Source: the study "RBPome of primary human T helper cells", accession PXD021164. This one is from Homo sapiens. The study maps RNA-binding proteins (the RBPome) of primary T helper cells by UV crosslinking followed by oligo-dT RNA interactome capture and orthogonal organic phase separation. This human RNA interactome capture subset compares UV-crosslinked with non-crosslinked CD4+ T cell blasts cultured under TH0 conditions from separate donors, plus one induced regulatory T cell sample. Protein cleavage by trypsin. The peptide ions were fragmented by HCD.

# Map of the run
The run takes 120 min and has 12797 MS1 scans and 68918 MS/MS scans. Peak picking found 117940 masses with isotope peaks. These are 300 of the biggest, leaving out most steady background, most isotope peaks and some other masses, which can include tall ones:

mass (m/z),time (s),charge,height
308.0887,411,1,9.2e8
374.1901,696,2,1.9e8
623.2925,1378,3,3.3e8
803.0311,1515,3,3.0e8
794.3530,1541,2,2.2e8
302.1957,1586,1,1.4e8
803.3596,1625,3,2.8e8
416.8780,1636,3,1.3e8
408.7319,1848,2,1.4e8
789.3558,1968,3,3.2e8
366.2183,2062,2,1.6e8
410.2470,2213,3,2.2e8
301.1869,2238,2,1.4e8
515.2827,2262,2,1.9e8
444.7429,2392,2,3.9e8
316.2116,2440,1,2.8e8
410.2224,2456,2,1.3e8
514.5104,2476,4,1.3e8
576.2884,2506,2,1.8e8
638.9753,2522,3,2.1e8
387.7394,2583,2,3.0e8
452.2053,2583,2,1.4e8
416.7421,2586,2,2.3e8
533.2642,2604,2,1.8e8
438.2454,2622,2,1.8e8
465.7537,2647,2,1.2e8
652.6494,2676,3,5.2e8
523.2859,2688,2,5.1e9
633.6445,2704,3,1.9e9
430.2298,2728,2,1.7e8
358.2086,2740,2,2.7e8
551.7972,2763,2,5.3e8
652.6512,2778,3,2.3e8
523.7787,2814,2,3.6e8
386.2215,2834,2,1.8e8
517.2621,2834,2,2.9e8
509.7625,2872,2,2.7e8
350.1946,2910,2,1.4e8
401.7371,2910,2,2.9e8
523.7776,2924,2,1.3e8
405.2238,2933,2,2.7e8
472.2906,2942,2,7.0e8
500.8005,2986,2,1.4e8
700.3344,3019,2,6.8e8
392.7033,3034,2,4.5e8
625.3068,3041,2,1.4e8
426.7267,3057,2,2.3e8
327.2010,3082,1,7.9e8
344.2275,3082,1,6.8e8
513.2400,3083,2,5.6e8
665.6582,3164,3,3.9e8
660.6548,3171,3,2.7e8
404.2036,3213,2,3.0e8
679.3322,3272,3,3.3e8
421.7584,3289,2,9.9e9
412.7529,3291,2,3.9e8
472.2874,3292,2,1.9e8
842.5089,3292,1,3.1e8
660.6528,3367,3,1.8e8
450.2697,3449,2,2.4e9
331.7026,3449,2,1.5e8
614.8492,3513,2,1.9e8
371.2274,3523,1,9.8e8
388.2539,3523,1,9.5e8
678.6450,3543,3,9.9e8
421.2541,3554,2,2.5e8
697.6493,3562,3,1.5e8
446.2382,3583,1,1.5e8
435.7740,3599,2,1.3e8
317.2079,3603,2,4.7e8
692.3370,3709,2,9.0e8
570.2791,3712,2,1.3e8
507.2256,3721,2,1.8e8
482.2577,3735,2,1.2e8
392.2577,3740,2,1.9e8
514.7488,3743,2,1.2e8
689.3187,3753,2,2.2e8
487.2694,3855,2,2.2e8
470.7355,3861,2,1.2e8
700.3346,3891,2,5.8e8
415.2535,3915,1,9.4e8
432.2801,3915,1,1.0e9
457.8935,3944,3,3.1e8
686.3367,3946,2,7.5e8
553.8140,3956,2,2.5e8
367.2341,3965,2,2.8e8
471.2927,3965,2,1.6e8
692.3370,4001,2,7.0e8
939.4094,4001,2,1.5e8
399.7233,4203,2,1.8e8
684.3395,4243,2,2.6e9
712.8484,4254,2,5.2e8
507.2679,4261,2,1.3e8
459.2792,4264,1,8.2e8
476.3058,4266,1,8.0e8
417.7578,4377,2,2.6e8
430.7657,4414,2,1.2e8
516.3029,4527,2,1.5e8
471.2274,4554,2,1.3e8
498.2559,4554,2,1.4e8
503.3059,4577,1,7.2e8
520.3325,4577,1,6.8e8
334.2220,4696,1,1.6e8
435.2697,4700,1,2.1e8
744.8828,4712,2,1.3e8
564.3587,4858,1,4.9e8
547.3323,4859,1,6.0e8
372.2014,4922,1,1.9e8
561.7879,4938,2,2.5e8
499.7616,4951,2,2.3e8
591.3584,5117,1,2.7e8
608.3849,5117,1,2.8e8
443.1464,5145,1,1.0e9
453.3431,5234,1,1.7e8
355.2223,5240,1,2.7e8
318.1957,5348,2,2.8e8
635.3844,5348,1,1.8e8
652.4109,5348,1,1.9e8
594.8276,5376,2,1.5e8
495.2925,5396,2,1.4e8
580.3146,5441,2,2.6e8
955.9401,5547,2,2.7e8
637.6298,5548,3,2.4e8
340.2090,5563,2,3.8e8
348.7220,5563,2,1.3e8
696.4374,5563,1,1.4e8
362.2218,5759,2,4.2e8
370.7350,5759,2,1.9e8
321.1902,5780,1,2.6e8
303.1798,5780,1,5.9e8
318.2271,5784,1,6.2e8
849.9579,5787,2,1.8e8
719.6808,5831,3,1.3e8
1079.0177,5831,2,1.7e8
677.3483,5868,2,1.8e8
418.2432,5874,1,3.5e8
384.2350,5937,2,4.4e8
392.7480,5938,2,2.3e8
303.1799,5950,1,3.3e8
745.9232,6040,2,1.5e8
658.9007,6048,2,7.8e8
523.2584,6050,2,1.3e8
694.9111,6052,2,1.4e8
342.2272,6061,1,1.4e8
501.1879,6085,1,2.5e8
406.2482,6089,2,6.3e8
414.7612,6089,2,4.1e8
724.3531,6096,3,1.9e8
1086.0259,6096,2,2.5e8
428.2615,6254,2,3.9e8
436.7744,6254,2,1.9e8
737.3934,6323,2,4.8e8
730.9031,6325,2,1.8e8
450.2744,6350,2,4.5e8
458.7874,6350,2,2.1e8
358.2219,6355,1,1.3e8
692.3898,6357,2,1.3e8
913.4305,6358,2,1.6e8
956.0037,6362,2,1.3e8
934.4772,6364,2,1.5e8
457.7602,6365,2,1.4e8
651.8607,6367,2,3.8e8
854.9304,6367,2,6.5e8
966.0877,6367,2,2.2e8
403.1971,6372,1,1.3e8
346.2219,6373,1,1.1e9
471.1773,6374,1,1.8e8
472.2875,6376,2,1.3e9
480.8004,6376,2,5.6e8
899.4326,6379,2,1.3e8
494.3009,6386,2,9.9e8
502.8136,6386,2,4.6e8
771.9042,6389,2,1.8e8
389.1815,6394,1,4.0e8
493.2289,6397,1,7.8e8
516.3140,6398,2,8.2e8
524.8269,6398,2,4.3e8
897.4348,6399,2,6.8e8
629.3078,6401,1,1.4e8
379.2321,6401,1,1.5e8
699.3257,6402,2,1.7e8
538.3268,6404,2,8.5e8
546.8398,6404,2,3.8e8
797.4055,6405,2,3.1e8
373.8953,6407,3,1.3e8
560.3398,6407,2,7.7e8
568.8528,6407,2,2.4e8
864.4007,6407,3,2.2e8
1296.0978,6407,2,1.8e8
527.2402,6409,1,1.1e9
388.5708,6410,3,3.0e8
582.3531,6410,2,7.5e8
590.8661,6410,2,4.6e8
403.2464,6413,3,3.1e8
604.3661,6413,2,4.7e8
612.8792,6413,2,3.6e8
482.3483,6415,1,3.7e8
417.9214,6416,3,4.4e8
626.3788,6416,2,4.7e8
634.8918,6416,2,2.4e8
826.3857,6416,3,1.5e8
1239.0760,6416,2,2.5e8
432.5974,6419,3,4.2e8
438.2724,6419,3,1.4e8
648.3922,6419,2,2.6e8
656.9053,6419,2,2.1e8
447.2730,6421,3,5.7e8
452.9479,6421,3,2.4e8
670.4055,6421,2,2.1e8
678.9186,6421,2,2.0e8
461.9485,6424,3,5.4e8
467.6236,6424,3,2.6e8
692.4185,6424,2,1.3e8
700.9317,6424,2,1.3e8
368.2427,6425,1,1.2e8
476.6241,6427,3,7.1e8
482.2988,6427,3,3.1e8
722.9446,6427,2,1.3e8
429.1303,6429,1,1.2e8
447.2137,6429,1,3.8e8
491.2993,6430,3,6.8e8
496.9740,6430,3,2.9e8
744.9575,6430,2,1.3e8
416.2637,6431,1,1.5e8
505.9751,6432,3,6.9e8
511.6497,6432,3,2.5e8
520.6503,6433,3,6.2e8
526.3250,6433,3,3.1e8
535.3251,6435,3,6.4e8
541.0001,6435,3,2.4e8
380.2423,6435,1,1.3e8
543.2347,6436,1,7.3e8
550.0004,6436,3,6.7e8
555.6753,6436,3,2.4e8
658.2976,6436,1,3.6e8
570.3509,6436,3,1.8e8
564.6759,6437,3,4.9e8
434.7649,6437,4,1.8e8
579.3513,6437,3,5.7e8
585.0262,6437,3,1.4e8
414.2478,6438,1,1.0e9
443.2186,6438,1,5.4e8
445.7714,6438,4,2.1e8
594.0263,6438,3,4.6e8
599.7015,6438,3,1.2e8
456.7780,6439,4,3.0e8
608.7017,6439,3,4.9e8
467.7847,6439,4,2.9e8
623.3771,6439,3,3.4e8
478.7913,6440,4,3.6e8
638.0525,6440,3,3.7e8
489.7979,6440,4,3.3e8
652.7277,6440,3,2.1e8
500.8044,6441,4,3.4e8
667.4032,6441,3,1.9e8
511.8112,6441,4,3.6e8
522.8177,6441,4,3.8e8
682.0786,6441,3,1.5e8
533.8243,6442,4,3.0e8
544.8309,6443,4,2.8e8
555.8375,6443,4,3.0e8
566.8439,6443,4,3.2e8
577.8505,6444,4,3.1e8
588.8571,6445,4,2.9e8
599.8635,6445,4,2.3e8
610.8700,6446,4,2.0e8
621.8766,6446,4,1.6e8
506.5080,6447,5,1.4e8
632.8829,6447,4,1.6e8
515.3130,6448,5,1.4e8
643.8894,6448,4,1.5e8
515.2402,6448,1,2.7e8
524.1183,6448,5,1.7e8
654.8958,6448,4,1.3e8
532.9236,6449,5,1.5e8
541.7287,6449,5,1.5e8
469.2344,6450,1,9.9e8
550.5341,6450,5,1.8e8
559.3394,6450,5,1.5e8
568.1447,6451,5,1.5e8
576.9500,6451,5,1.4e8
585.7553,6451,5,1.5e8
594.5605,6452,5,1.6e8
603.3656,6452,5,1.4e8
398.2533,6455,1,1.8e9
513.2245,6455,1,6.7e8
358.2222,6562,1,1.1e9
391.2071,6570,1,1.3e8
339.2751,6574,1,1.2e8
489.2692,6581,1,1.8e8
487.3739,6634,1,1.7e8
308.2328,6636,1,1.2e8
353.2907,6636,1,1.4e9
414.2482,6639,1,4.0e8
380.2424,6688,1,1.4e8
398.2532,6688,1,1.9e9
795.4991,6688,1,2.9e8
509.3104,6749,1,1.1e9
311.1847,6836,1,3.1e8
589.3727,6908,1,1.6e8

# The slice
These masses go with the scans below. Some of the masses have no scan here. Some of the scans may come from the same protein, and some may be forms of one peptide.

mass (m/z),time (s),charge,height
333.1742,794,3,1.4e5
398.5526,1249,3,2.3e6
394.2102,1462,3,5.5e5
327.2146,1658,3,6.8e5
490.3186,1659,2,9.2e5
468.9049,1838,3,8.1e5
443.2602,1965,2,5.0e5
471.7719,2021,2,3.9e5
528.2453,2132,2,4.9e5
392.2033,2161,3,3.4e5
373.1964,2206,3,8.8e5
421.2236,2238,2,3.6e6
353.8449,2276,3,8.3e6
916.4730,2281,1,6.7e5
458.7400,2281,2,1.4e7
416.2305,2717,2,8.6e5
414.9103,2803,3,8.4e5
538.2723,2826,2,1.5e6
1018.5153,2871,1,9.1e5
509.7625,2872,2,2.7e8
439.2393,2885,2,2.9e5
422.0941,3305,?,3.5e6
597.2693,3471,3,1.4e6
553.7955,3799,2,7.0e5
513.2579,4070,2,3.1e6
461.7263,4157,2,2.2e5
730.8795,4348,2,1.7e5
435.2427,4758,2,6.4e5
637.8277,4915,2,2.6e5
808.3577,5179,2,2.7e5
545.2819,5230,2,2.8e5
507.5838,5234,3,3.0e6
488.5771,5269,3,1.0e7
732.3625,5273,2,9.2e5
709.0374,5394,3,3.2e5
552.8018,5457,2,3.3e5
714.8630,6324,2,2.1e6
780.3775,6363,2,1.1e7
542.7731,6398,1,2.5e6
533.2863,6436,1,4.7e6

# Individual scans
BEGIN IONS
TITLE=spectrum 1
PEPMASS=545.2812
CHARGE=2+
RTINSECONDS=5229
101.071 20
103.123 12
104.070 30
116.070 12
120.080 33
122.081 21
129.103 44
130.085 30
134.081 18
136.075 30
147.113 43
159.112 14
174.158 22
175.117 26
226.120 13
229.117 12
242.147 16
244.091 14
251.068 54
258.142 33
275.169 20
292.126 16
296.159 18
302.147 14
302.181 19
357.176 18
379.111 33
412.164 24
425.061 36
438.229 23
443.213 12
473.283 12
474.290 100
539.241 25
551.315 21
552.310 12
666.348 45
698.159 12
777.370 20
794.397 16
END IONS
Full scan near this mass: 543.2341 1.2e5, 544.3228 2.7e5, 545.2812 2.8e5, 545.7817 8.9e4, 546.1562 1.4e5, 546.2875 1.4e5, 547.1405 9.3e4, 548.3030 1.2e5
Sequence: (pyro)-QALQDLYQK
Confidence in the match: 99%
Source protein: Nonsense-mediated mRNA decay factor SMG7 (SMG7, Q92540)
Peak identities:
y5: 666.35
y1-H2O: 129.10
y1: 147.11
y2-NH3: 258.14
y1-NH3: 130.09
imm(Y): 136.08
b5: 539.24
y3: 438.23
y4: 551.32
y6-NH3: 777.37
imm(Q): 101.07
y2: 275.17
internal LQD: 357.18
b3: 296.16
y6: 794.40

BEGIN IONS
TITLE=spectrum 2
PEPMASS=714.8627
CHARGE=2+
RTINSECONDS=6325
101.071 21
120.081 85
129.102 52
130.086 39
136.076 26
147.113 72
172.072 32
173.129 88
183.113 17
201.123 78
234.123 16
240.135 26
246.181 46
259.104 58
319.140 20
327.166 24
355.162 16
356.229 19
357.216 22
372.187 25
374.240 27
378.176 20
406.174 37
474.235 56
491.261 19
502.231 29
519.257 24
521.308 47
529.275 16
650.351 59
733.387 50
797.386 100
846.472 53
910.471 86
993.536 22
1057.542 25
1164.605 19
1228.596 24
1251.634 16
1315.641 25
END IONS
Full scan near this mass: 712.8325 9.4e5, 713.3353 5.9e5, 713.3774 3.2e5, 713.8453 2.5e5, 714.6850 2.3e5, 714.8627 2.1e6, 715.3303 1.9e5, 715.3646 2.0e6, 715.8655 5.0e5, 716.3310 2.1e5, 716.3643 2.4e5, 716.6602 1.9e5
Sequence: ISGNFLM(ox)EFQVK
Confidence in the match: 99%
Source protein: Poly(A) RNA polymerase, mitochondrial (MTPAP, Q9NVV4)
Peak identities:
y6: 797.39
a2: 173.13
y7: 910.47
imm(F): 120.08
b2: 201.12
y1: 147.11
y5: 650.35
internal SGN: 259.10
y7-CH4SO: 846.47
y1-H2O: 129.10
y6-CH4SO: 733.39
y4: 521.31
y2: 246.18
y1-NH3: 130.09
internal SGNF: 406.17
internal GN: 172.07
b5-NH3: 502.23
y3: 374.24
b3-H2O: 240.14
y8: 1057.54
y11: 1315.64
b4: 372.19
y10: 1228.60
b5: 519.26
y8-CH4SO: 993.54
y3-NH3: 357.22
imm(Q): 101.07
internal GNF: 319.14
a5: 491.26
y10-CH4SO: 1164.61
y3-H2O: 356.23
b2-H2O: 183.11
y8(2+): 529.28
y11-CH4SO: 1251.63
b4-NH3: 355.16

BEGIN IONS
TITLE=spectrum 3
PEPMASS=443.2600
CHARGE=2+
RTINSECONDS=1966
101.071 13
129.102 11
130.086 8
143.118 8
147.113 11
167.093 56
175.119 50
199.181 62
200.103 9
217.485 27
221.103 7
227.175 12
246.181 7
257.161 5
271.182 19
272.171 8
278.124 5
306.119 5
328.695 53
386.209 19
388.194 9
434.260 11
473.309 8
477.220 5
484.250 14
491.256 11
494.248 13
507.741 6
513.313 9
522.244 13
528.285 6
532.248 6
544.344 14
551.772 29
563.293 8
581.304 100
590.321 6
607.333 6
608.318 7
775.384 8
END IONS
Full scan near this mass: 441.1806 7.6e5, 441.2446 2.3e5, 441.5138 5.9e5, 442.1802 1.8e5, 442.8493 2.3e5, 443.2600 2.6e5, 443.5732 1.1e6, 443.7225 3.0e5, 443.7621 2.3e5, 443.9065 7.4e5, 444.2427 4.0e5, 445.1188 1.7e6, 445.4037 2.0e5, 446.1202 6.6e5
Sequence: QNVAVQVK
Confidence in the match: 90%
Source protein: Nonsense-mediated mRNA decay factor SMG7 (SMG7, Q92540)
Peak identities:
y5: 544.34
a1: 101.07
y1-H2O: 129.10
y1: 147.11
parent-H2O(2+): 434.26
y1-NH3: 130.09
y4: 473.31
y2: 246.18

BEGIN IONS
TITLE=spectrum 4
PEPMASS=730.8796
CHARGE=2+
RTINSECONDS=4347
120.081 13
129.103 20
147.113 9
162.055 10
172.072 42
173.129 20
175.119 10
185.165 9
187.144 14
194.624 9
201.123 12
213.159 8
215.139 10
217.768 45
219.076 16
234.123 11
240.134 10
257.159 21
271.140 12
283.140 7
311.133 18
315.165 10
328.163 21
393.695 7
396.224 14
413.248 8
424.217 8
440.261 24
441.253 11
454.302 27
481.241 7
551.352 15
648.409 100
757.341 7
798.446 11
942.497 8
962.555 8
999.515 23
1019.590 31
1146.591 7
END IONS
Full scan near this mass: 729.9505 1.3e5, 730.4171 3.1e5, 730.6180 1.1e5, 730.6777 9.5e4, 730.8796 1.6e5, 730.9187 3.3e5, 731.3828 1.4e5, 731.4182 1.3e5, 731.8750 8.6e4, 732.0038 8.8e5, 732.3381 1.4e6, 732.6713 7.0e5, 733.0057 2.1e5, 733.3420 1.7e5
Sequence: SLNFGGSTGTVPAPR
Confidence in the match: 99%
Source protein: S phase cyclin A-associated protein in the endoplasmic reticulum (SCAPER, Q9BY12)
Peak identities:
y4: 440.26
y11: 999.52
a2: 173.13
imm(F): 120.08
b2: 201.12
y8: 798.45
b3: 315.17
y1: 175.12
y10: 942.50
y12: 1146.59
Probably co-isolated: GNVGIGGSAVPPPPIK/2 at m/z 730.42, with y1 147.11, b2 172.07, b3 271.14, b4 328.16, y4 454.30, y5 551.35, y6 648.41, y11 1019.59

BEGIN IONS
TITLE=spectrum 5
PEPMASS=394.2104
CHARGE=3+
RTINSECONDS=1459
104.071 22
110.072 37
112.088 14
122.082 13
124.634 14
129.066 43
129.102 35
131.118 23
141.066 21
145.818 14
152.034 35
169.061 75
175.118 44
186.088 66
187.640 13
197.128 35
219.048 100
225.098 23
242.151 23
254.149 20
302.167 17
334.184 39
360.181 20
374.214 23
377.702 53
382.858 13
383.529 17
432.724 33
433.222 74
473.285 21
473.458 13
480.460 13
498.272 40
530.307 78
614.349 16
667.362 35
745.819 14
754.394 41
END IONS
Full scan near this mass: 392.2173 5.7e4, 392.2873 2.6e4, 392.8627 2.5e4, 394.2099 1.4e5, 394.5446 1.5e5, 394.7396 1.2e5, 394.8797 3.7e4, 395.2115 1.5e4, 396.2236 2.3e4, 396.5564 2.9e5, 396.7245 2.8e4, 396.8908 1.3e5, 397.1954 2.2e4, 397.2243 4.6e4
Sequence: GQLQSHGVQAR
Confidence in the match: 99%
Source protein: RNA-binding protein 10 (RBM10, P98175)
Peak identities:
y5: 530.31
b2-NH3: 169.06
y8-NH3(2+): 433.22
b2: 186.09
y7(2+): 377.70
y1: 175.12
y7: 754.39
y9(2+): 498.27
y6(2+): 334.18
imm(H): 110.07
y6: 667.36
y8-H2O(2+): 432.72
internal QL: 242.15
y3: 374.21
internal SH: 225.10
y4: 473.29
imm(R-NH3): 112.09

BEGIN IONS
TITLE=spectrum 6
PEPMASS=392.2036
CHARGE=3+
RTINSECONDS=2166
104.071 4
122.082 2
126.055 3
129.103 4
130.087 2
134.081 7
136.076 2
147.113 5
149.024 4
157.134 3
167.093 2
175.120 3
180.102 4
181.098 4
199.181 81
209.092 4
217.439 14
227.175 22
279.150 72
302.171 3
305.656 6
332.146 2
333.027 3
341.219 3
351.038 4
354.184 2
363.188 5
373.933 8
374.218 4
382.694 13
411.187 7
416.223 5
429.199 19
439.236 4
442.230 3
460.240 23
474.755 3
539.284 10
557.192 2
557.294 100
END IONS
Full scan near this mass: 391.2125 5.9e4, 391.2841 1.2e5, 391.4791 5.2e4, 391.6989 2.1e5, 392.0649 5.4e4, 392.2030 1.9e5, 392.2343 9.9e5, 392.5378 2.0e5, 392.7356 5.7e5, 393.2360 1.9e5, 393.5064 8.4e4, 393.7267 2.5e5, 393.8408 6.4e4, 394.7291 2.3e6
Sequence: EPALGPH(cam)GPSR
Confidence in the match: 40%
Alternatives: something unlisted (60%)
Source protein: Isoform 2 of Ribonucleoprotein PTB-binding 1 (RAVER1, Q8IY67-2), if the peptide is right
Peak identities:
y7(2+): 382.69
y5(2+): 305.66
y4: 416.22
b2-H2O: 209.09
y8(2+): 439.24
y3(2+): 180.10
y9(2+): 474.76
y1: 175.12
y6(2+): 354.18

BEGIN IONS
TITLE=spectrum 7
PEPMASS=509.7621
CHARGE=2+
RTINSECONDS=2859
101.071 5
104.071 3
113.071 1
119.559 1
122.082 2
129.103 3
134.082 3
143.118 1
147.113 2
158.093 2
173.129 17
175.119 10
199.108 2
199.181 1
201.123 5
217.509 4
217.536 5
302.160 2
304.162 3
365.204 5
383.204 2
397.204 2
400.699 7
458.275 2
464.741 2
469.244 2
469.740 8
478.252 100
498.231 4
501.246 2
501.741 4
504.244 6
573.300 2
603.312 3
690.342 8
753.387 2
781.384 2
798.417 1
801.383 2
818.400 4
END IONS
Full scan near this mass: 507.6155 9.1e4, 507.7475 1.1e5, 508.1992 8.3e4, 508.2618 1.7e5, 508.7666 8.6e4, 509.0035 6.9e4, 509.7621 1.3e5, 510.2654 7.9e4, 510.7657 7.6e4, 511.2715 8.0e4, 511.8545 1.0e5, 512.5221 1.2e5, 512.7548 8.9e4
Sequence: SLQSVAEER
Confidence in the match: 99%
Source protein: Large ribosomal subunit protein eL15 (RPL15, P61313)
Peak identities:
a2: 173.13
y1: 175.12
y6: 690.34
y7-H2O(2+): 400.70
y4: 504.24
b2: 201.12
imm(Q): 101.07
y7: 818.40
y2: 304.16
y5: 603.31
y5(2+): 302.16
parent-NH3(2+): 501.25
y1-NH3: 158.09

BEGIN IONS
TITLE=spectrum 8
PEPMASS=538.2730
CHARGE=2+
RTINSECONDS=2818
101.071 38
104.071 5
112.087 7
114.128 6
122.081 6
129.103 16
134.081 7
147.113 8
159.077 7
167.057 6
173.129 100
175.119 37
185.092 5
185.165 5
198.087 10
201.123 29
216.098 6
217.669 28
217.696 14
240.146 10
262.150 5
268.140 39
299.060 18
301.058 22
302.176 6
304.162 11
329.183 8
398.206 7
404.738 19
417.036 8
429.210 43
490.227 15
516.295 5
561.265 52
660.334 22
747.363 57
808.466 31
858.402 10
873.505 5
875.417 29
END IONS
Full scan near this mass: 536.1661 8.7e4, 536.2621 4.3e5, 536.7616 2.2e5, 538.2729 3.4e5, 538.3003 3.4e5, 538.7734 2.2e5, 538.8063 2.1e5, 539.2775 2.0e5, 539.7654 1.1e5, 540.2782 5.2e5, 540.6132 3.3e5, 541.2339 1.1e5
Relative to scan 7, the neutral mass is about 57.02 Da heavier. Shared peaks include scan 7's b2, y1 and y2. Shifted by that mass: scan 7's y4 to 561.27, y5 to 660.33, y6 to 747.36, y7 to 875.42.
Sequence: SLQSVAE(cam)ER
Confidence in the match: 70%
Alternatives: something unlisted (30%)
Source protein: Large ribosomal subunit protein eL15 (RPL15, P61313), if the peptide is right
Peak identities:
a2: 173.13
y6: 747.36
y4: 561.27
y7-H2O(2+): 429.21
imm(Q): 101.07
y1: 175.12
b2: 201.12
y7: 875.42
y5: 660.33
y3: 490.23
y2: 304.16
internal QS-H2O: 198.09
y7-NH3: 858.40
b3: 329.18
imm(R-NH3): 112.09
b4-H2O: 398.21
internal QS: 216.10

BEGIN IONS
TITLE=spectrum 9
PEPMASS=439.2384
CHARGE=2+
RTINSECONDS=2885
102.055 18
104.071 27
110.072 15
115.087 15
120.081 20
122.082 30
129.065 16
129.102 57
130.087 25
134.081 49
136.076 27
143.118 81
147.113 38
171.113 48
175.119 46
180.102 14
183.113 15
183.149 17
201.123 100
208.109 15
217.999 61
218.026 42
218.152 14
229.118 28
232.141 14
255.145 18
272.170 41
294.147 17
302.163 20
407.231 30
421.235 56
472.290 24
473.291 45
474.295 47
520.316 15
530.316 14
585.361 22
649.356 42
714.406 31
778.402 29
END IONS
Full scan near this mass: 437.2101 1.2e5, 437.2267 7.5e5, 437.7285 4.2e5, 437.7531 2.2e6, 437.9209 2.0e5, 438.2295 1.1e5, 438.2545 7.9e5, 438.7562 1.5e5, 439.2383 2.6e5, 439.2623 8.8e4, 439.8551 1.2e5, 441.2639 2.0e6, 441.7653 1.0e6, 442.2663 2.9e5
Sequence: VEELLM(ox)K
Confidence in the match: 99%
Source protein: S phase cyclin A-associated protein in the endoplasmic reticulum (SCAPER, Q9BY12)
Peak identities:
a2: 201.12
y1-H2O: 129.10
y5: 649.36
y1: 147.11
y6-CH4SO: 714.41
y3: 407.23
y6: 778.40
b2: 229.12
y1-NH3: 130.09
y5-CH4SO: 585.36
imm(E): 102.06
y2: 294.15
y4: 520.32

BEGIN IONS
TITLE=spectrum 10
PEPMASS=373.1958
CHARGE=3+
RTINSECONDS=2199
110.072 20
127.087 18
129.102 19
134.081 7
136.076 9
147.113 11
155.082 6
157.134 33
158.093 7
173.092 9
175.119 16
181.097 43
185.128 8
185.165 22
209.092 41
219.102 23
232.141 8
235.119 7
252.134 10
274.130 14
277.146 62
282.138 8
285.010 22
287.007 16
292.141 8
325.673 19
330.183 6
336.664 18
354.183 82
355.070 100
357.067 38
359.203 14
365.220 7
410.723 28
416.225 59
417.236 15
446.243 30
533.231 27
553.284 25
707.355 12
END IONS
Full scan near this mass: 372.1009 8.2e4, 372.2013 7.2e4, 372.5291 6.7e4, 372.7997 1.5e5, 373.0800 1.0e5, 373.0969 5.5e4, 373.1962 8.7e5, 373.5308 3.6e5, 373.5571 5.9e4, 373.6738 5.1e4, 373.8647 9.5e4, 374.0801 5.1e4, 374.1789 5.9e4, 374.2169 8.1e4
Sequence: EPALGPHGPSR
Confidence in the match: 99%
Source protein: Isoform 2 of Ribonucleoprotein PTB-binding 1 (RAVER1, Q8IY67-2)
Peak identities:
y7(2+): 354.18
y5(2+): 277.15
y4: 416.23
b2-H2O: 209.09
internal AL-CO: 157.13
y9(2+): 446.24
y8(2+): 410.72
y5: 553.28
imm(H): 110.07
y6(2+): 325.67
internal GP-CO: 127.09
y1: 175.12
y3: 359.20
y7: 707.36
internal AL: 185.13
internal GPH: 292.14
y1-NH3: 158.09
internal PH: 235.12
y10(3+): 330.18
internal GP: 155.08

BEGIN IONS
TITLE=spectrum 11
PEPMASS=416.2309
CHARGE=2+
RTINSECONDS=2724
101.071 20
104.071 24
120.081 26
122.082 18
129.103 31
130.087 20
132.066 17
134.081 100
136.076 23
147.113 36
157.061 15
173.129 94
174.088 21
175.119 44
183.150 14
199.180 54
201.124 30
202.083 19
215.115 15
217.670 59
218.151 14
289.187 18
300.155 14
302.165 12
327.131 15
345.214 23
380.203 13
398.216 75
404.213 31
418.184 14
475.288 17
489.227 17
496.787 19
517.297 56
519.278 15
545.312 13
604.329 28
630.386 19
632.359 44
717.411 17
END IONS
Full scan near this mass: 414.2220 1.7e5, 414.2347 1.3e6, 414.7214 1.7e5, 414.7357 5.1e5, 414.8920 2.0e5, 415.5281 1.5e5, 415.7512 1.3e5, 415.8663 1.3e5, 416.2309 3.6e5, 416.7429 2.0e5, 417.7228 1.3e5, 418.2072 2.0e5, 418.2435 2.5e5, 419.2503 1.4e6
Sequence: NSIIDAAK
Confidence in the match: 99%
Source protein: Meiosis regulator and mRNA stability factor 1 (MARF1, Q9Y4F3)
Peak identities:
y5: 517.30
y1: 147.11
y4: 404.21
y1-H2O: 129.10
y2-NH3: 201.12
a2: 174.09
y1-NH3: 130.09
y6: 630.39
b2: 202.08
y3: 289.19
y7: 717.41
internal IDA: 300.16
y2: 218.15

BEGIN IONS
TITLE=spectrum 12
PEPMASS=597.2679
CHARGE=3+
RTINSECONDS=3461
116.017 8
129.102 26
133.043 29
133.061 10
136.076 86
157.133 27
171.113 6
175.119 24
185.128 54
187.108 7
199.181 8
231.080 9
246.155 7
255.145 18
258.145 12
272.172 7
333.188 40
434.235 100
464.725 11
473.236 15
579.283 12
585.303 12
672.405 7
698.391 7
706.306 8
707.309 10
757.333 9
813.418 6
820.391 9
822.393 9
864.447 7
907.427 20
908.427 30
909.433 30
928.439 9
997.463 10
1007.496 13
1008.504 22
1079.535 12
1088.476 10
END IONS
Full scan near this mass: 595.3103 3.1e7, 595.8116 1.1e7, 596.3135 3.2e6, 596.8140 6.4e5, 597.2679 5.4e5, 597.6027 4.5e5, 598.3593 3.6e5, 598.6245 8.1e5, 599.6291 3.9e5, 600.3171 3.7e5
Sequence: (cam)-LLMM(ox)AGIDDC(cam)YTSAR
Confidence in the match: 25%
Alternatives: (cam)-LLM(ox)MAGIDDC(cam)YTSAR (15%); something unlisted (60%)
Source protein: Small ribosomal subunit protein uS5 (RPS2, P15880), if the peptide is right
Peak identities (top candidate):
y4: 434.24
imm(Y): 136.08
y3: 333.19
imm(C(cam)): 133.04
y1: 175.12
y5-H2O: 579.28
y6: 757.33
y2: 246.16
b1: 171.11

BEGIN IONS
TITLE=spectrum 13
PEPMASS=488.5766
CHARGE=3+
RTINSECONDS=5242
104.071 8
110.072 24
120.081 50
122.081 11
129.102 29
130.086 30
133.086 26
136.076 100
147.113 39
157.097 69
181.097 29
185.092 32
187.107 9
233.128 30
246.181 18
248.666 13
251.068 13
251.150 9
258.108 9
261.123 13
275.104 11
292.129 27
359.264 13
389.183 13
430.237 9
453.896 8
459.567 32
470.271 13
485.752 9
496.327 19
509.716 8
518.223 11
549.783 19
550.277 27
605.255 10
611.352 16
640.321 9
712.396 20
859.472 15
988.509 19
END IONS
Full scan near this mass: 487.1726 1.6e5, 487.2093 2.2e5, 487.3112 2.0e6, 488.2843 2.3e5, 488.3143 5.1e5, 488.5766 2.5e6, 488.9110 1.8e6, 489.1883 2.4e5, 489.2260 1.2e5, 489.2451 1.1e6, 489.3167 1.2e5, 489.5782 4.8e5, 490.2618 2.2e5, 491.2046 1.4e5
Sequence: SPYQEFTDHLVK
Confidence in the match: 99%
Source protein: Small ribosomal subunit protein uS5 (RPS2, P15880)
Peak identities:
imm(Y): 136.08
a2: 157.10
imm(F): 120.08
y1: 147.11
b2: 185.09
y11(3+): 459.57
y1-NH3: 130.09
internal PY-CO: 233.13
y1-H2O: 129.10
internal YQ: 292.13
y9-NH3(2+): 550.28
imm(H): 110.07
y6: 712.40
y4: 496.33
y8: 988.51
y9-H2O(2+): 549.78
y2: 246.18
y5: 611.35
y7: 859.47
internal PYQ: 389.18
y3: 359.26
y4(2+): 248.67
internal PY: 261.12
internal PYQE: 518.22
b5: 605.26
internal HL: 251.15
y8-H2O(2+): 485.75
y7(2+): 430.24
y10(2+): 640.32
internal QE: 258.11

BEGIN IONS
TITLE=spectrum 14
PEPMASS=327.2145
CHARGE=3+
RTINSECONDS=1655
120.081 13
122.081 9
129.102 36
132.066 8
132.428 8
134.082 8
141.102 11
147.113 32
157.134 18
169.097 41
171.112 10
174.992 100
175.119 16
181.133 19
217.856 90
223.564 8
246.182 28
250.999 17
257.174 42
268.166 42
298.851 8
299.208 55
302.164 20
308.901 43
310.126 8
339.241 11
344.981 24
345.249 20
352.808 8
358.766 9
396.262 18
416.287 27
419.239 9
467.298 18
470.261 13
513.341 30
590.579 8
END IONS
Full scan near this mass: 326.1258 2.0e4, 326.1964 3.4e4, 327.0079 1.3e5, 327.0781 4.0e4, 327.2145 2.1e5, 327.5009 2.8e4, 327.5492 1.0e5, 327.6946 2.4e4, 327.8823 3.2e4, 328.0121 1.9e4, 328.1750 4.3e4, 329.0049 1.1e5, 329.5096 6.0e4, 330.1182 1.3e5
Sequence: KVAPAPAVVK
Confidence in the match: 99%
Source protein: Large ribosomal subunit protein eL8 (RPL7A, P62424)
Peak identities:
b3: 299.21
y5(2+): 257.17
internal VAP: 268.17
y1-H2O: 129.10
y1: 147.11
y5: 513.34
y2: 246.18
y4: 416.29
y3: 345.25
b5: 467.30
b4: 396.26
b3-H2O(2+): 141.10

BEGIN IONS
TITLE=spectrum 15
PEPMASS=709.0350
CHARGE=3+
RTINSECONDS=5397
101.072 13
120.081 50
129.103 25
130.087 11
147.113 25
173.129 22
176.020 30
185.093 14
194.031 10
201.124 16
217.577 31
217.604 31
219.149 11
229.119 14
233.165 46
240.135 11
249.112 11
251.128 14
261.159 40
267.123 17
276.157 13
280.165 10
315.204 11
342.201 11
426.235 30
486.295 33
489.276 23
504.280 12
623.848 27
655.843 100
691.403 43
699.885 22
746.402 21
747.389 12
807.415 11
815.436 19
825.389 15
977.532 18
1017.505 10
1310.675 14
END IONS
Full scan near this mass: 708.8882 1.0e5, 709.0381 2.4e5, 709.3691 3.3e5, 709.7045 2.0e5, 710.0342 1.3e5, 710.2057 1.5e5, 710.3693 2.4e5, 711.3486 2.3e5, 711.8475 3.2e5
Sequence: LFEPSLQPPVM(ox)QQQPLEK
Confidence in the match: 90%
Source protein: Nonsense-mediated mRNA decay factor SMG7 (SMG7, Q92540)
Peak identities:
y11(2+): 655.84
imm(F): 120.08
a2: 233.17
b2: 261.16
y4: 486.30
internal PSLQ: 426.24
y11-CH4SO(2+): 623.85
y1-H2O: 129.10
y1: 147.11
internal SL-CO: 173.13
b7: 815.44
internal SL: 201.12
y11: 1310.68
internal PS: 185.09
y2: 276.16
imm(Q): 101.07
y1-NH3: 130.09
y8: 1017.51

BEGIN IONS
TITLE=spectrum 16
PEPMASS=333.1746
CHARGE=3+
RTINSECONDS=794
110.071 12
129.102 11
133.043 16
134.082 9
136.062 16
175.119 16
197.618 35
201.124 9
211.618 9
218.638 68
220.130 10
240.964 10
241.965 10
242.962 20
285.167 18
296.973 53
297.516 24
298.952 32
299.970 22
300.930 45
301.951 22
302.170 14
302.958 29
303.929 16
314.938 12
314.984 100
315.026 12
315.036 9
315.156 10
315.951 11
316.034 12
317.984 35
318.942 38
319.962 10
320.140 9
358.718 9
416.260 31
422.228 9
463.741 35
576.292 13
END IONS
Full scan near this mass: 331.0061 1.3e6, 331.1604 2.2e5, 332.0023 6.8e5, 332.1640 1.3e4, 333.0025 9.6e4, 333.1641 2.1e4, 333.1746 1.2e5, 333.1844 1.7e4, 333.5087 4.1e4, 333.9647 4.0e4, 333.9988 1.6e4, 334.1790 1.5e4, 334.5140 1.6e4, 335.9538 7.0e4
Sequence: AGRHC(cam)GALR
Confidence in the match: 99%
Source protein: Large ribosomal subunit protein eL15 (RPL15, P61313)
Peak identities:
y8(2+): 463.74
y4: 416.26
b3: 285.17
imm(C(cam)): 133.04
y1: 175.12
y5: 576.29
imm(H): 110.07
b3-H2O(2+): 134.08
b4(2+): 211.62
b4: 422.23
b6(2+): 320.14

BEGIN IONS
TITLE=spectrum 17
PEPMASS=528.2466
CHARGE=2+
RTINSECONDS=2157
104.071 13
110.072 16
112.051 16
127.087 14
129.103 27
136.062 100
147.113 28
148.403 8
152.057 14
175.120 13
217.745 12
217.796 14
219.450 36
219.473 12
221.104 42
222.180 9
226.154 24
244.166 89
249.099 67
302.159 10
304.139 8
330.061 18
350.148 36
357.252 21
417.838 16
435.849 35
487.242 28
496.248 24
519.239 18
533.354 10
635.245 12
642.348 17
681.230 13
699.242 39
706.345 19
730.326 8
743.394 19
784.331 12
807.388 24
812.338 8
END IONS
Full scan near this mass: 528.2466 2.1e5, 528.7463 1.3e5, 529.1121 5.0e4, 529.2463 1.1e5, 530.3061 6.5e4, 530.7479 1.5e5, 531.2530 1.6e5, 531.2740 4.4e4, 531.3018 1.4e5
Sequence: (pyro)-QHTSM(ox)DLPK
Confidence in the match: 99%
Source protein: RNA-binding protein 10 (RBM10, P98175)
Peak identities:
y2: 244.17
b2: 249.10
a2: 221.10
b6: 699.24
b3: 350.15
y1: 147.11
y1-H2O: 129.10
y7: 807.39
y2-H2O: 226.15
parent-CH4SO(2+): 496.25
y3: 357.25
y6: 706.35
y7-CH4SO: 743.39
parent-H2O(2+): 519.24
y6-CH4SO: 642.35
imm(H): 110.07
b6-H2O: 681.23
b6-CH4SO: 635.25

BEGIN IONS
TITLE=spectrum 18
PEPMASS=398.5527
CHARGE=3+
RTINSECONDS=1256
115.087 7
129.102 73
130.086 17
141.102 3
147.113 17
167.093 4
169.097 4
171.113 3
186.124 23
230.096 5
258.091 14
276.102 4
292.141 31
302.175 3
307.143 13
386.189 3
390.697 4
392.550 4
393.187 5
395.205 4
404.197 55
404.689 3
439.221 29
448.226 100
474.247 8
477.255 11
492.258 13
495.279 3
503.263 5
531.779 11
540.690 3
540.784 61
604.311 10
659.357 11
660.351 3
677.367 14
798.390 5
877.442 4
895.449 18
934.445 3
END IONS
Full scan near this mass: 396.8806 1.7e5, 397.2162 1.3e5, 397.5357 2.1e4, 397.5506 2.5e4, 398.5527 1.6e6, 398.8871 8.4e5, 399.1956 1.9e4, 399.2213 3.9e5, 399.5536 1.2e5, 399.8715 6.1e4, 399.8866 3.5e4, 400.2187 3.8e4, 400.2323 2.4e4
Sequence: IGKPH(cam)TVPC(cam)K
Confidence in the match: 90%
Source protein: Small ribosomal subunit protein uS5 (RPS2, P15880)
Peak identities:
y7(2+): 448.23
y1-H2O: 129.10
y9(2+): 540.78
y3: 404.20
internal PH(cam): 292.14
y7-H2O(2+): 439.22
internal GK: 186.12
y7: 895.45
y1: 147.11
y1-NH3: 130.09
internal PC(cam): 258.09
internal PH(cam)TV: 492.26
y2: 307.14
y9-H2O(2+): 531.78
internal GKPH(cam): 477.26
y5: 604.31
y4: 503.26
internal PH(cam)T: 393.19
y6: 798.39
internal PC(cam)-CO: 230.10
parent-H2O(3+): 392.55
y7-H2O: 877.44
y6-H2O(2+): 390.70
internal H(cam)TV: 395.21
b2: 171.11
b3-H2O(2+): 141.10

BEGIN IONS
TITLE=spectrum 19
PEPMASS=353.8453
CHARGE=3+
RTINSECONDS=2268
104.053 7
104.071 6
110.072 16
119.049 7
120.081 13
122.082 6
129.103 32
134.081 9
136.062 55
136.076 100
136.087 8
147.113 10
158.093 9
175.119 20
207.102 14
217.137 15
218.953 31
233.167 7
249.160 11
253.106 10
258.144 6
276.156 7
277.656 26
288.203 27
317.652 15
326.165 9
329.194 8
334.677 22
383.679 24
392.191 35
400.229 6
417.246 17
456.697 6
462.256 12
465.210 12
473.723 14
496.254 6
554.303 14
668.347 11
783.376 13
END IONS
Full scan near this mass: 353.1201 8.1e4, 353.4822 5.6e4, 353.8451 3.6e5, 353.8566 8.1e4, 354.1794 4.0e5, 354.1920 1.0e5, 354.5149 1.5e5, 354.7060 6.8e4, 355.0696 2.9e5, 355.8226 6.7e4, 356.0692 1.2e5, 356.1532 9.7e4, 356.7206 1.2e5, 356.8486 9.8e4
Sequence: unassigned

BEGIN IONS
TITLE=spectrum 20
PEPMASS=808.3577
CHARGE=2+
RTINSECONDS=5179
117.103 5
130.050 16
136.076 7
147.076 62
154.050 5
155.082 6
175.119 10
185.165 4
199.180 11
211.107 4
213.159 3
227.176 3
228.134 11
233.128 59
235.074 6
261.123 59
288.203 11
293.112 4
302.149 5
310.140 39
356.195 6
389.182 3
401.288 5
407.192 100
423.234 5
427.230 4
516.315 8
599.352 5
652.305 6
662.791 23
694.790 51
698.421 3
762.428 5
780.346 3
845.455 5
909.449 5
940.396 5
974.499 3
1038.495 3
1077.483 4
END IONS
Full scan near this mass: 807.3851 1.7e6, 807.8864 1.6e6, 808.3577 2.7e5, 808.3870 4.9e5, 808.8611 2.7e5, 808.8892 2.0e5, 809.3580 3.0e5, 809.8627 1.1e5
Sequence: SM(ox)GETESGDAFLDLK
Confidence in the match: 60%
Alternatives: something unlisted (40%)
Source protein: Eukaryotic translation initiation factor 4E transporter (EIF4ENIF1, Q9NRA8), if the peptide is right
Peak identities:
b2: 235.07
Probably co-isolated: IIPGFM(ox)C(cam)QGGDFTR/2 at m/z 807.87, with y1 175.12, b2 227.18, y3 423.23, y6 652.31, y8 940.40, b10 1077.48

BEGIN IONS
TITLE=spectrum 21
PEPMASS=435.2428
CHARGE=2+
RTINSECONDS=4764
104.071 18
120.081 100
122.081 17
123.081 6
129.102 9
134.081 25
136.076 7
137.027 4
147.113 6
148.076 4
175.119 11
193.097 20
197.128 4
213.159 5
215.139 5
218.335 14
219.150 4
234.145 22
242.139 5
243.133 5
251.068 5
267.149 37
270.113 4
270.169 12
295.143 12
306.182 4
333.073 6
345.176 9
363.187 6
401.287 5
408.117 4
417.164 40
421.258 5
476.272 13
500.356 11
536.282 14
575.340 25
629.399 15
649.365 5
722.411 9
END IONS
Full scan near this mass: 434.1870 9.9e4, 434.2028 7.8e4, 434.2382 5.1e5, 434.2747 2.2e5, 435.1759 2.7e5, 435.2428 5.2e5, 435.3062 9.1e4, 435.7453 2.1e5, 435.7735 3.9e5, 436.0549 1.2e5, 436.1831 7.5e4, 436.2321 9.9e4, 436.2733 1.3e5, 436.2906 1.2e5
Sequence: FFVLESK
Confidence in the match: 99%
Source protein: Isoform 3 of Methenyltetrahydrofolate synthase domain-containing protein (MTHFSD, Q2M296-3)
Peak identities:
imm(F): 120.08
a2: 267.15
y5: 575.34
y2: 234.15
y4: 476.27
b2: 295.14
y1-H2O: 129.10
y3-H2O: 345.18
y6: 722.41
y3: 363.19
y1: 147.11
internal VL: 213.16
internal LE: 243.13
internal LE-CO: 215.14

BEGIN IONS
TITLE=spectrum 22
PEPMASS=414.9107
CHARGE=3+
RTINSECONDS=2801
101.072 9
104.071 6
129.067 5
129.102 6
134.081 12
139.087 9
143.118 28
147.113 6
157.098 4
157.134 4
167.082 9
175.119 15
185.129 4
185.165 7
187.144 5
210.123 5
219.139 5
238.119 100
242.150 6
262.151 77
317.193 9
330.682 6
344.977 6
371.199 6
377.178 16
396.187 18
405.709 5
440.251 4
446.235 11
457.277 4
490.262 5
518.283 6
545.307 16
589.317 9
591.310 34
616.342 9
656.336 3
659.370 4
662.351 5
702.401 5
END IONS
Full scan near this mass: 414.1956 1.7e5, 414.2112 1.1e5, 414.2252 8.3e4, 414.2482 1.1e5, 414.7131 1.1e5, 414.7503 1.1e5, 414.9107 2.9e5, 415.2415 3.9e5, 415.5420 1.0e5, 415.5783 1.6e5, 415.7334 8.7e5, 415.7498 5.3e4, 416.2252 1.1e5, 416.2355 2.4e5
Sequence: KLSQLQVEAAR
Confidence in the match: 90%
Source protein: RNA-binding protein 27 (RBM27, Q9P2N5)
Peak identities:
y5: 545.31
y1: 175.12
y4: 446.24
imm(Q): 101.07
y3: 317.19
b4: 457.28
b4-NH3: 440.25
y6-NH3: 656.34

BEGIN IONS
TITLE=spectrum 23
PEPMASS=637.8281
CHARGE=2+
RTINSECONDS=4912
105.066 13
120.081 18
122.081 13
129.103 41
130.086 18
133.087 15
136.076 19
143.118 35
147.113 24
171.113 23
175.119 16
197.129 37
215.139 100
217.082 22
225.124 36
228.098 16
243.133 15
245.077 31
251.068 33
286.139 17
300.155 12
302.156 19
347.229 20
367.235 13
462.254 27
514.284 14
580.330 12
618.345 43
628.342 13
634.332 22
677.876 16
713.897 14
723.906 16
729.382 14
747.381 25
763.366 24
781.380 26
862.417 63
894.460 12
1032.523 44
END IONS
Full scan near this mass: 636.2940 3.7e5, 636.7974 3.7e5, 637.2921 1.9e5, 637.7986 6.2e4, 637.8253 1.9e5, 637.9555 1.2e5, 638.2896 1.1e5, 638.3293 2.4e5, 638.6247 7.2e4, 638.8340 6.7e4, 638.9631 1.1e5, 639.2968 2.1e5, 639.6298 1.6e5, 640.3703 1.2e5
Sequence: ELGLDEGVDSLK
Confidence in the match: 99%
Source protein: DnaJ homolog subfamily C member 9 (DNAJC9, Q8WXX5)
Peak identities:
a2: 215.14
y8: 862.42
y10: 1032.52
y6: 618.35
y1-H2O: 129.10
b2-H2O: 225.12
internal LG-CO: 143.12
internal DE: 245.08
y4: 462.25
y7: 747.38
y1: 147.11
internal LG: 171.11
internal DE-CO: 217.08
y3: 347.23
y1-NH3: 130.09
internal GLD: 286.14
b2: 243.13
y7-H2O: 729.38
b3: 300.16

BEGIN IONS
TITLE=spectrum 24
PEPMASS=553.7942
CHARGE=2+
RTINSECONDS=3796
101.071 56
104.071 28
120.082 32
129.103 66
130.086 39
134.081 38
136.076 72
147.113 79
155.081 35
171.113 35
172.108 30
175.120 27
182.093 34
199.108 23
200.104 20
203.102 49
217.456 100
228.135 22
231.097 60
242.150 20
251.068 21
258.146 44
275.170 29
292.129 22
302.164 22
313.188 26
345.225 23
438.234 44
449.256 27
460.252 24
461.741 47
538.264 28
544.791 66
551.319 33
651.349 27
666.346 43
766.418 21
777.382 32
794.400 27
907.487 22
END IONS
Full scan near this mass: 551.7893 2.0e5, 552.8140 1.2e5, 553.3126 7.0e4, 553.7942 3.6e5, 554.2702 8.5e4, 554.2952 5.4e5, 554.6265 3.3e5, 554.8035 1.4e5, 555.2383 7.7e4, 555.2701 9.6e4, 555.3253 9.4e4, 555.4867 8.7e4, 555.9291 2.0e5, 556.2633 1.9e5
Compared with scan 1, this peptide measures about 17.03 Da heavier. Shared peaks include that scan's y1, y2, y3, y4, y5 and y6. Shifted by that mass: scan 1's b3 to 313.19.
Sequence: QALQDLYQK
Confidence in the match: 99%
Source protein: Nonsense-mediated mRNA decay factor SMG7 (SMG7, Q92540)
Peak identities:
y1: 147.11
imm(Y): 136.08
y1-H2O: 129.10
parent-H2O(2+): 544.79
a1: 101.07
y3: 438.23
y2-NH3: 258.15
y5: 666.35
y1-NH3: 130.09
b2-H2O: 182.09
y4: 551.32
y6-NH3: 777.38
a2: 172.11
y2: 275.17
b5-H2O: 538.26
y6: 794.40
b6-H2O: 651.35
b3: 313.19
internal YQ: 292.13
y7: 907.49
b2: 200.10
internal LQ: 242.15

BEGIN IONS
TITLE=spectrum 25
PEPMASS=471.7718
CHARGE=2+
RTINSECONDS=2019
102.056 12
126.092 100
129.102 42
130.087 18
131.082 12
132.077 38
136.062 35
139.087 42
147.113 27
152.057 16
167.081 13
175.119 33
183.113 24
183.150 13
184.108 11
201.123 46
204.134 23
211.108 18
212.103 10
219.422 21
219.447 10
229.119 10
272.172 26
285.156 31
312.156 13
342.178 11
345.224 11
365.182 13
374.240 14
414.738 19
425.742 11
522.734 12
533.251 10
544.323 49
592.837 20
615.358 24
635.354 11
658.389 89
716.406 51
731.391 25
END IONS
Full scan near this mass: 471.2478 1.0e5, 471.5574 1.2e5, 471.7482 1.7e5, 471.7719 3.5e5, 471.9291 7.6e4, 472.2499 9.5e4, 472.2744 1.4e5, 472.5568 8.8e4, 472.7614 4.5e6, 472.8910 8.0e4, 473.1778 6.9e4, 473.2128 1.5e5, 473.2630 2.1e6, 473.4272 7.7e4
Sequence: (cam)-IGGGGVQLGK
Confidence in the match: 35%
Alternatives: something unlisted (65%)
Source protein: Desmocollin-2 (DSC2, Q02487), if the peptide is right
Peak identities:
y7: 658.39
y1-H2O: 129.10
b3: 285.16
y1: 147.11
y2: 204.13
y1-NH3: 130.09
b4: 342.18

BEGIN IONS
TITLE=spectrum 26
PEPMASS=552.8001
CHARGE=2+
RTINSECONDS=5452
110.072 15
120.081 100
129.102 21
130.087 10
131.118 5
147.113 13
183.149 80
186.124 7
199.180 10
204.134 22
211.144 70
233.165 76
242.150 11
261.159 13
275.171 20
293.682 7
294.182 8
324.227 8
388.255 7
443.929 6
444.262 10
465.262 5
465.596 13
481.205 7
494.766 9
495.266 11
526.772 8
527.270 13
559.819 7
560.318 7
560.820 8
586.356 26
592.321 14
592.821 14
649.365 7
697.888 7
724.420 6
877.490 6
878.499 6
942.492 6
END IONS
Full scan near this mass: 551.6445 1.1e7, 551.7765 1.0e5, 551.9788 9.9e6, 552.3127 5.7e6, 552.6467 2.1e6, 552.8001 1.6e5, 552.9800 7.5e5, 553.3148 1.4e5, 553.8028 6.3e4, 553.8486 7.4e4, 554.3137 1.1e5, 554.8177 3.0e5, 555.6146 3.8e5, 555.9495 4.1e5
Sequence: VDILEM(ox)LQK
Confidence in the match: 90%
Source protein: Eukaryotic translation initiation factor 4E transporter (EIF4ENIF1, Q9NRA8)
Peak identities:
y1-H2O: 129.10
y2: 275.17
y1: 147.11
y1-NH3: 130.09
y3: 388.26

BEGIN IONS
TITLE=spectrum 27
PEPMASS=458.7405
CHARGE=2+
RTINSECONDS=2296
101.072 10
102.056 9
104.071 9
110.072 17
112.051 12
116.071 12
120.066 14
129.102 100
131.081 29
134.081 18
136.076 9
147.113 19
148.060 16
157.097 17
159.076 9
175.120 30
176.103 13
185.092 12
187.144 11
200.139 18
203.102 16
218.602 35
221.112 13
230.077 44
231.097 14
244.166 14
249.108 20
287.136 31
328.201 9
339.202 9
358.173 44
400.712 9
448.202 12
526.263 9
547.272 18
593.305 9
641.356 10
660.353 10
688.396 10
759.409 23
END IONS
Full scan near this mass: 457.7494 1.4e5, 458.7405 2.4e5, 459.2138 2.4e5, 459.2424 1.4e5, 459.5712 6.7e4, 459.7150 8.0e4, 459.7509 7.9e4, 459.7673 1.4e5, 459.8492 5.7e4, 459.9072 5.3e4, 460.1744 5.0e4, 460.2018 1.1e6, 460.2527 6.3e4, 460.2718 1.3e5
Sequence: (cam)-TQAPAVATT
Confidence in the match: 90%
Source protein: Small ribosomal subunit protein uS5 (RPS2, P15880)
Peak identities:
b3: 358.17
b2: 287.14
a1: 131.08
y2-H2O: 203.10
y1: 120.07
y2: 221.11
imm(Q): 101.07
b1: 159.08
y1-H2O: 102.06
internal APAV: 339.20
b5: 526.26

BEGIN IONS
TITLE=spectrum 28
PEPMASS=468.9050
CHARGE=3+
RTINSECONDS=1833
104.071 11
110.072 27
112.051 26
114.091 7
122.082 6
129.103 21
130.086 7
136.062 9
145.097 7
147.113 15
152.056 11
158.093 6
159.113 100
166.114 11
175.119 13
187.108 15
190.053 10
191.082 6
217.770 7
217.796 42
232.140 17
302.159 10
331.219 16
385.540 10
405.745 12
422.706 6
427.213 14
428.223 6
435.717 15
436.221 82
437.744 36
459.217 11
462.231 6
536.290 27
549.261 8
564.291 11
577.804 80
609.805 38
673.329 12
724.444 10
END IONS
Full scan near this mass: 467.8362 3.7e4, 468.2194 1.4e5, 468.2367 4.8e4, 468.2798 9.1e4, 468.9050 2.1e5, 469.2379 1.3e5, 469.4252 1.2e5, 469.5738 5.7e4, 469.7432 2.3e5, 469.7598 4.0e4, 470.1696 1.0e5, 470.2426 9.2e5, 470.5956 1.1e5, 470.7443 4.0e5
Sequence: SVM(ox)AQQANIDRR
Confidence in the match: 90%
Source protein: Nonsense-mediated mRNA decay factor SMG7 (SMG7, Q92540)
Peak identities:
a2: 159.11
y10-CH4SO(2+): 577.80
y10(2+): 609.81
y9(2+): 536.29
y2: 331.22
b2: 187.11
y1: 175.12
y2(2+): 166.11
y1-NH3: 158.09
y7-NH3(2+): 428.22

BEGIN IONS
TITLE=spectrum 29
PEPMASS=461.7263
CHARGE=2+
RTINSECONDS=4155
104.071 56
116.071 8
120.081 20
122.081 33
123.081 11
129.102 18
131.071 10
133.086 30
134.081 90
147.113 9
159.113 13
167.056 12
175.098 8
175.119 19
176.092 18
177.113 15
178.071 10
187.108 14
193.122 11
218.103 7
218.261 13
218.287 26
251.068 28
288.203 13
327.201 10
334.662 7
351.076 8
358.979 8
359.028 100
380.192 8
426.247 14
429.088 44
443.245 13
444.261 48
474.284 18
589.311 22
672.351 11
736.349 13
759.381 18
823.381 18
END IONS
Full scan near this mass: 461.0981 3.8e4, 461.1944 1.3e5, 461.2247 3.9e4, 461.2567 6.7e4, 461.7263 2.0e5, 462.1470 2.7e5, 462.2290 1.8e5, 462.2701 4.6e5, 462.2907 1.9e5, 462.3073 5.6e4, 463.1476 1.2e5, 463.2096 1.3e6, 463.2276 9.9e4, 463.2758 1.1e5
Sequence: VSM(ox)DWLR
Confidence in the match: 99%
Source protein: Nonsense-mediated mRNA decay factor SMG7 (SMG7, Q92540)
Peak identities:
y4: 589.31
y1: 175.12
y6-CH4SO: 759.38
y3: 474.28
y6: 823.38
b2: 187.11
y5: 736.35
a2: 159.11
y2: 288.20
y5-CH4SO: 672.35

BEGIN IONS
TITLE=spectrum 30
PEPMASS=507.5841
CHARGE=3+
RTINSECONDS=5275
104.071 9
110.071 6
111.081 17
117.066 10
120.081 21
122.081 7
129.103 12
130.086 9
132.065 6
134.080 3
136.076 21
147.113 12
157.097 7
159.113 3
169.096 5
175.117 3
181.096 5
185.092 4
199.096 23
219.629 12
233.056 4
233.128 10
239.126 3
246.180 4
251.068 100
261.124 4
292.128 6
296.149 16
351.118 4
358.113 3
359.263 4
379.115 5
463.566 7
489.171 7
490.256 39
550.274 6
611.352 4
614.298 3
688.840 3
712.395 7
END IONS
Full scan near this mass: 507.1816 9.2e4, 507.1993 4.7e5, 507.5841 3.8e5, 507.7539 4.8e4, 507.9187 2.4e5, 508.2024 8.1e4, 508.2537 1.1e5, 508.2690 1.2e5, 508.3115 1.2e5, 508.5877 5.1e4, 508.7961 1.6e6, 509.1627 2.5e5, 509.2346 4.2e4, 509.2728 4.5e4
Sequence: (cam)-SPYQEFTDHLVK
Confidence in the match: 50%
Alternatives: SPYQE(cam)FTDHLVK (25%); something unlisted (25%)
Source protein: Small ribosomal subunit protein uS5 (RPS2, P15880), if the peptide is right
Peak identities (top candidate):
imm(F): 120.08
imm(Y): 136.08
y1: 147.11
y1-H2O: 129.10
a1: 117.07
y1-NH3: 130.09
y6: 712.40
y9-NH3(2+): 550.27
imm(H): 110.07
y3: 359.26
y5: 611.35
y2: 246.18
y11(2+): 688.84

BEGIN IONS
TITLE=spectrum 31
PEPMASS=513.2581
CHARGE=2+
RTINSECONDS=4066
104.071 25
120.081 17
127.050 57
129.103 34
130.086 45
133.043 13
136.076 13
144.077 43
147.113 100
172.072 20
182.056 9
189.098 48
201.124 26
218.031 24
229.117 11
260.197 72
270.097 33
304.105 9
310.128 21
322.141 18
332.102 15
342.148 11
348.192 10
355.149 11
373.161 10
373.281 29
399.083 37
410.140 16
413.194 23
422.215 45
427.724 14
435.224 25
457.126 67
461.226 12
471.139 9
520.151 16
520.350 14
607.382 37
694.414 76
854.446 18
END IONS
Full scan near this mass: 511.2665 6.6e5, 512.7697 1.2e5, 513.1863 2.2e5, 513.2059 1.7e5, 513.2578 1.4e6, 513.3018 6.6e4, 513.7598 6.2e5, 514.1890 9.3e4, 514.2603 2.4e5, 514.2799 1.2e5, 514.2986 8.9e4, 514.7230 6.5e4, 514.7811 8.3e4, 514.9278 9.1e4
Sequence: (cam)-NC(cam)SSFLIK
Confidence in the match: 90%
Source protein: Large ribosomal subunit protein eL28 (RPL28, P46779)
Peak identities:
y1: 147.11
y6: 694.41
y2: 260.20
y1-NH3: 130.09
a1: 144.08
y5: 607.38
y1-H2O: 129.10
y3: 373.28
internal SSFL: 435.22
b1: 172.07
y7: 854.45
internal SSF: 322.14
imm(F): 120.08
b2: 332.10
y4: 520.35
y7(2+): 427.72
imm(C(cam)): 133.04
internal SFL: 348.19
a2: 304.11

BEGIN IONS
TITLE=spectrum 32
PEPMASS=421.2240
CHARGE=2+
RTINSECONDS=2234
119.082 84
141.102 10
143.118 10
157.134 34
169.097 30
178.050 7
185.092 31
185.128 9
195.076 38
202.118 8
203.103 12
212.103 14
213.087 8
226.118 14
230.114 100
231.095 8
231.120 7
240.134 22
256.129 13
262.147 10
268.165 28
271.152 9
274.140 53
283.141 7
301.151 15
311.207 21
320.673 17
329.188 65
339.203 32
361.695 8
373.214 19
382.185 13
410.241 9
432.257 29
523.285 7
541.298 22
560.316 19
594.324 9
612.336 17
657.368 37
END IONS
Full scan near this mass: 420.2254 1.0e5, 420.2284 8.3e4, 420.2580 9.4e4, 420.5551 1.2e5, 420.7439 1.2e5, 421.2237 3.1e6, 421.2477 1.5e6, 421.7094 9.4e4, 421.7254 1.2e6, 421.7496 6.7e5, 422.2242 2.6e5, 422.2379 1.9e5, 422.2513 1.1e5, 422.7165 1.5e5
Sequence: TQAPAVAT(-h2o)T
Confidence in the match: 70%
Alternatives: TQAPAVATT(-h2o) (20%)
Source protein: Small ribosomal subunit protein uS5 (RPS2, P15880)
Peak identities (top candidate):
b2: 230.11
y3: 274.14
internal APAV: 339.20
y2-H2O: 185.09
internal PAV: 268.17
internal APA: 240.13
y6: 541.30
y7: 612.34
b3: 301.15
b2-H2O: 212.10
y3-H2O: 256.13
y2: 203.10
y7-H2O: 594.32
b2-NH3: 213.09
a2: 202.12
y6-H2O: 523.29
b3-H2O: 283.14

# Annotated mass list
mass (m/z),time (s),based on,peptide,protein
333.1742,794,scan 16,AGRHC(cam)GALR,RPL15
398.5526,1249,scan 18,IGKPH(cam)TVPC(cam)K,RPS2
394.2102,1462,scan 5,GQLQSHGVQAR,RBM10
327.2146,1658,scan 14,KVAPAPAVVK,RPL7A
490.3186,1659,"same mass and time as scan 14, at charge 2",KVAPAPAVVK,RPL7A
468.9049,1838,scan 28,SVM(ox)AQQANIDRR,SMG7
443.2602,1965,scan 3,QNVAVQVK,SMG7
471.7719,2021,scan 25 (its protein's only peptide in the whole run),(cam)-IGGGGVQLGK (only a guess),"DSC2, if the peptide is right (rests on one peptide)"
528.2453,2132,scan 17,(pyro)-QHTSM(ox)DLPK,RBM10
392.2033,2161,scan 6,EPALGPH(cam)GPSR (only a guess),"RAVER1, if the peptide is right"
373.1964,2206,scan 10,EPALGPHGPSR,RAVER1
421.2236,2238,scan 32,TQAPAVAT(-h2o)T (site uncertain),RPS2
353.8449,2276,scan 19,unlabelled,-
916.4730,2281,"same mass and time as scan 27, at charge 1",(cam)-TQAPAVATT,RPS2
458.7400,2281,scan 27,(cam)-TQAPAVATT,RPS2
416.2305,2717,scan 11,NSIIDAAK,MARF1
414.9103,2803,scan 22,KLSQLQVEAAR,RBM27
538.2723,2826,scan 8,SLQSVAE(cam)ER (uncertain),"RPL15, if the peptide is right"
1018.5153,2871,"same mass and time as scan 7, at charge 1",SLQSVAEER,RPL15
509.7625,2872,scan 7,SLQSVAEER,RPL15
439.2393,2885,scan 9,VEELLM(ox)K,SCAPER
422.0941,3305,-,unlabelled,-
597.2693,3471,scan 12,(cam)-LLMM(ox)AGIDDC(cam)YTSAR (only a guess),"RPS2, if the peptide is right"
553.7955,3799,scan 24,QALQDLYQK,SMG7
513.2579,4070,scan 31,(cam)-NC(cam)SSFLIK,RPL28
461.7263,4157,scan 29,VSM(ox)DWLR,SMG7
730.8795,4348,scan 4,SLNFGGSTGTVPAPR,SCAPER
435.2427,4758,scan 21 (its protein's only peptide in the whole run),FFVLESK,MTHFSD (rests on one peptide)
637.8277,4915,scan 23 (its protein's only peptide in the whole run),ELGLDEGVDSLK,DNAJC9 (rests on one peptide)
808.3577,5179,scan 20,SM(ox)GETESGDAFLDLK (uncertain),"EIF4ENIF1, if the peptide is right"
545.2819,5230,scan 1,(pyro)-QALQDLYQK,SMG7
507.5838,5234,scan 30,(cam)-SPYQEFTDHLVK (only a guess),"RPS2, if the peptide is right"
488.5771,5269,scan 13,SPYQEFTDHLVK,RPS2
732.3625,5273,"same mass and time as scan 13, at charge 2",SPYQEFTDHLVK,RPS2
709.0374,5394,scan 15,LFEPSLQPPVM(ox)QQQPLEK,SMG7
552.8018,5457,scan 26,VDILEM(ox)LQK,EIF4ENIF1
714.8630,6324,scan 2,ISGNFLM(ox)EFQVK,MTPAP
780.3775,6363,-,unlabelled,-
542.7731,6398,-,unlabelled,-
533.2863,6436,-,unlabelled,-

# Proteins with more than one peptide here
- Scans 1, 3, 15, 24, 28 and 29: 5 peptides of Nonsense-mediated mRNA decay factor SMG7 (SMG7, Q92540). These scans cover residues 34-42, 366-372, 609-616, 830-847 and 882-893 of its 1137 residues.
- Scans 4 and 9: 2 peptides of S phase cyclin A-associated protein in the endoplasmic reticulum (SCAPER, Q9BY12). These scans cover residues 200-214 and 688-694 of its 1400 residues.
- Scans 5 and 17: 2 peptides of RNA-binding protein 10 (RBM10, P98175). These scans cover residues 147-157 and 707-715 of its 930 residues.
- Scans 7 and 16: 2 peptides of Large ribosomal subunit protein eL15 (RPL15, P61313). These scans cover residues 97-114 of its 204 residues. Scan 8 may belong here too.
- Scans 13, 18, 27 and 32: 3 peptides of Small ribosomal subunit protein uS5 (RPS2, P15880). These scans cover residues 174-183, 264-275 and 285-293 of its 293 residues. Scans 12 and 30 may belong here too.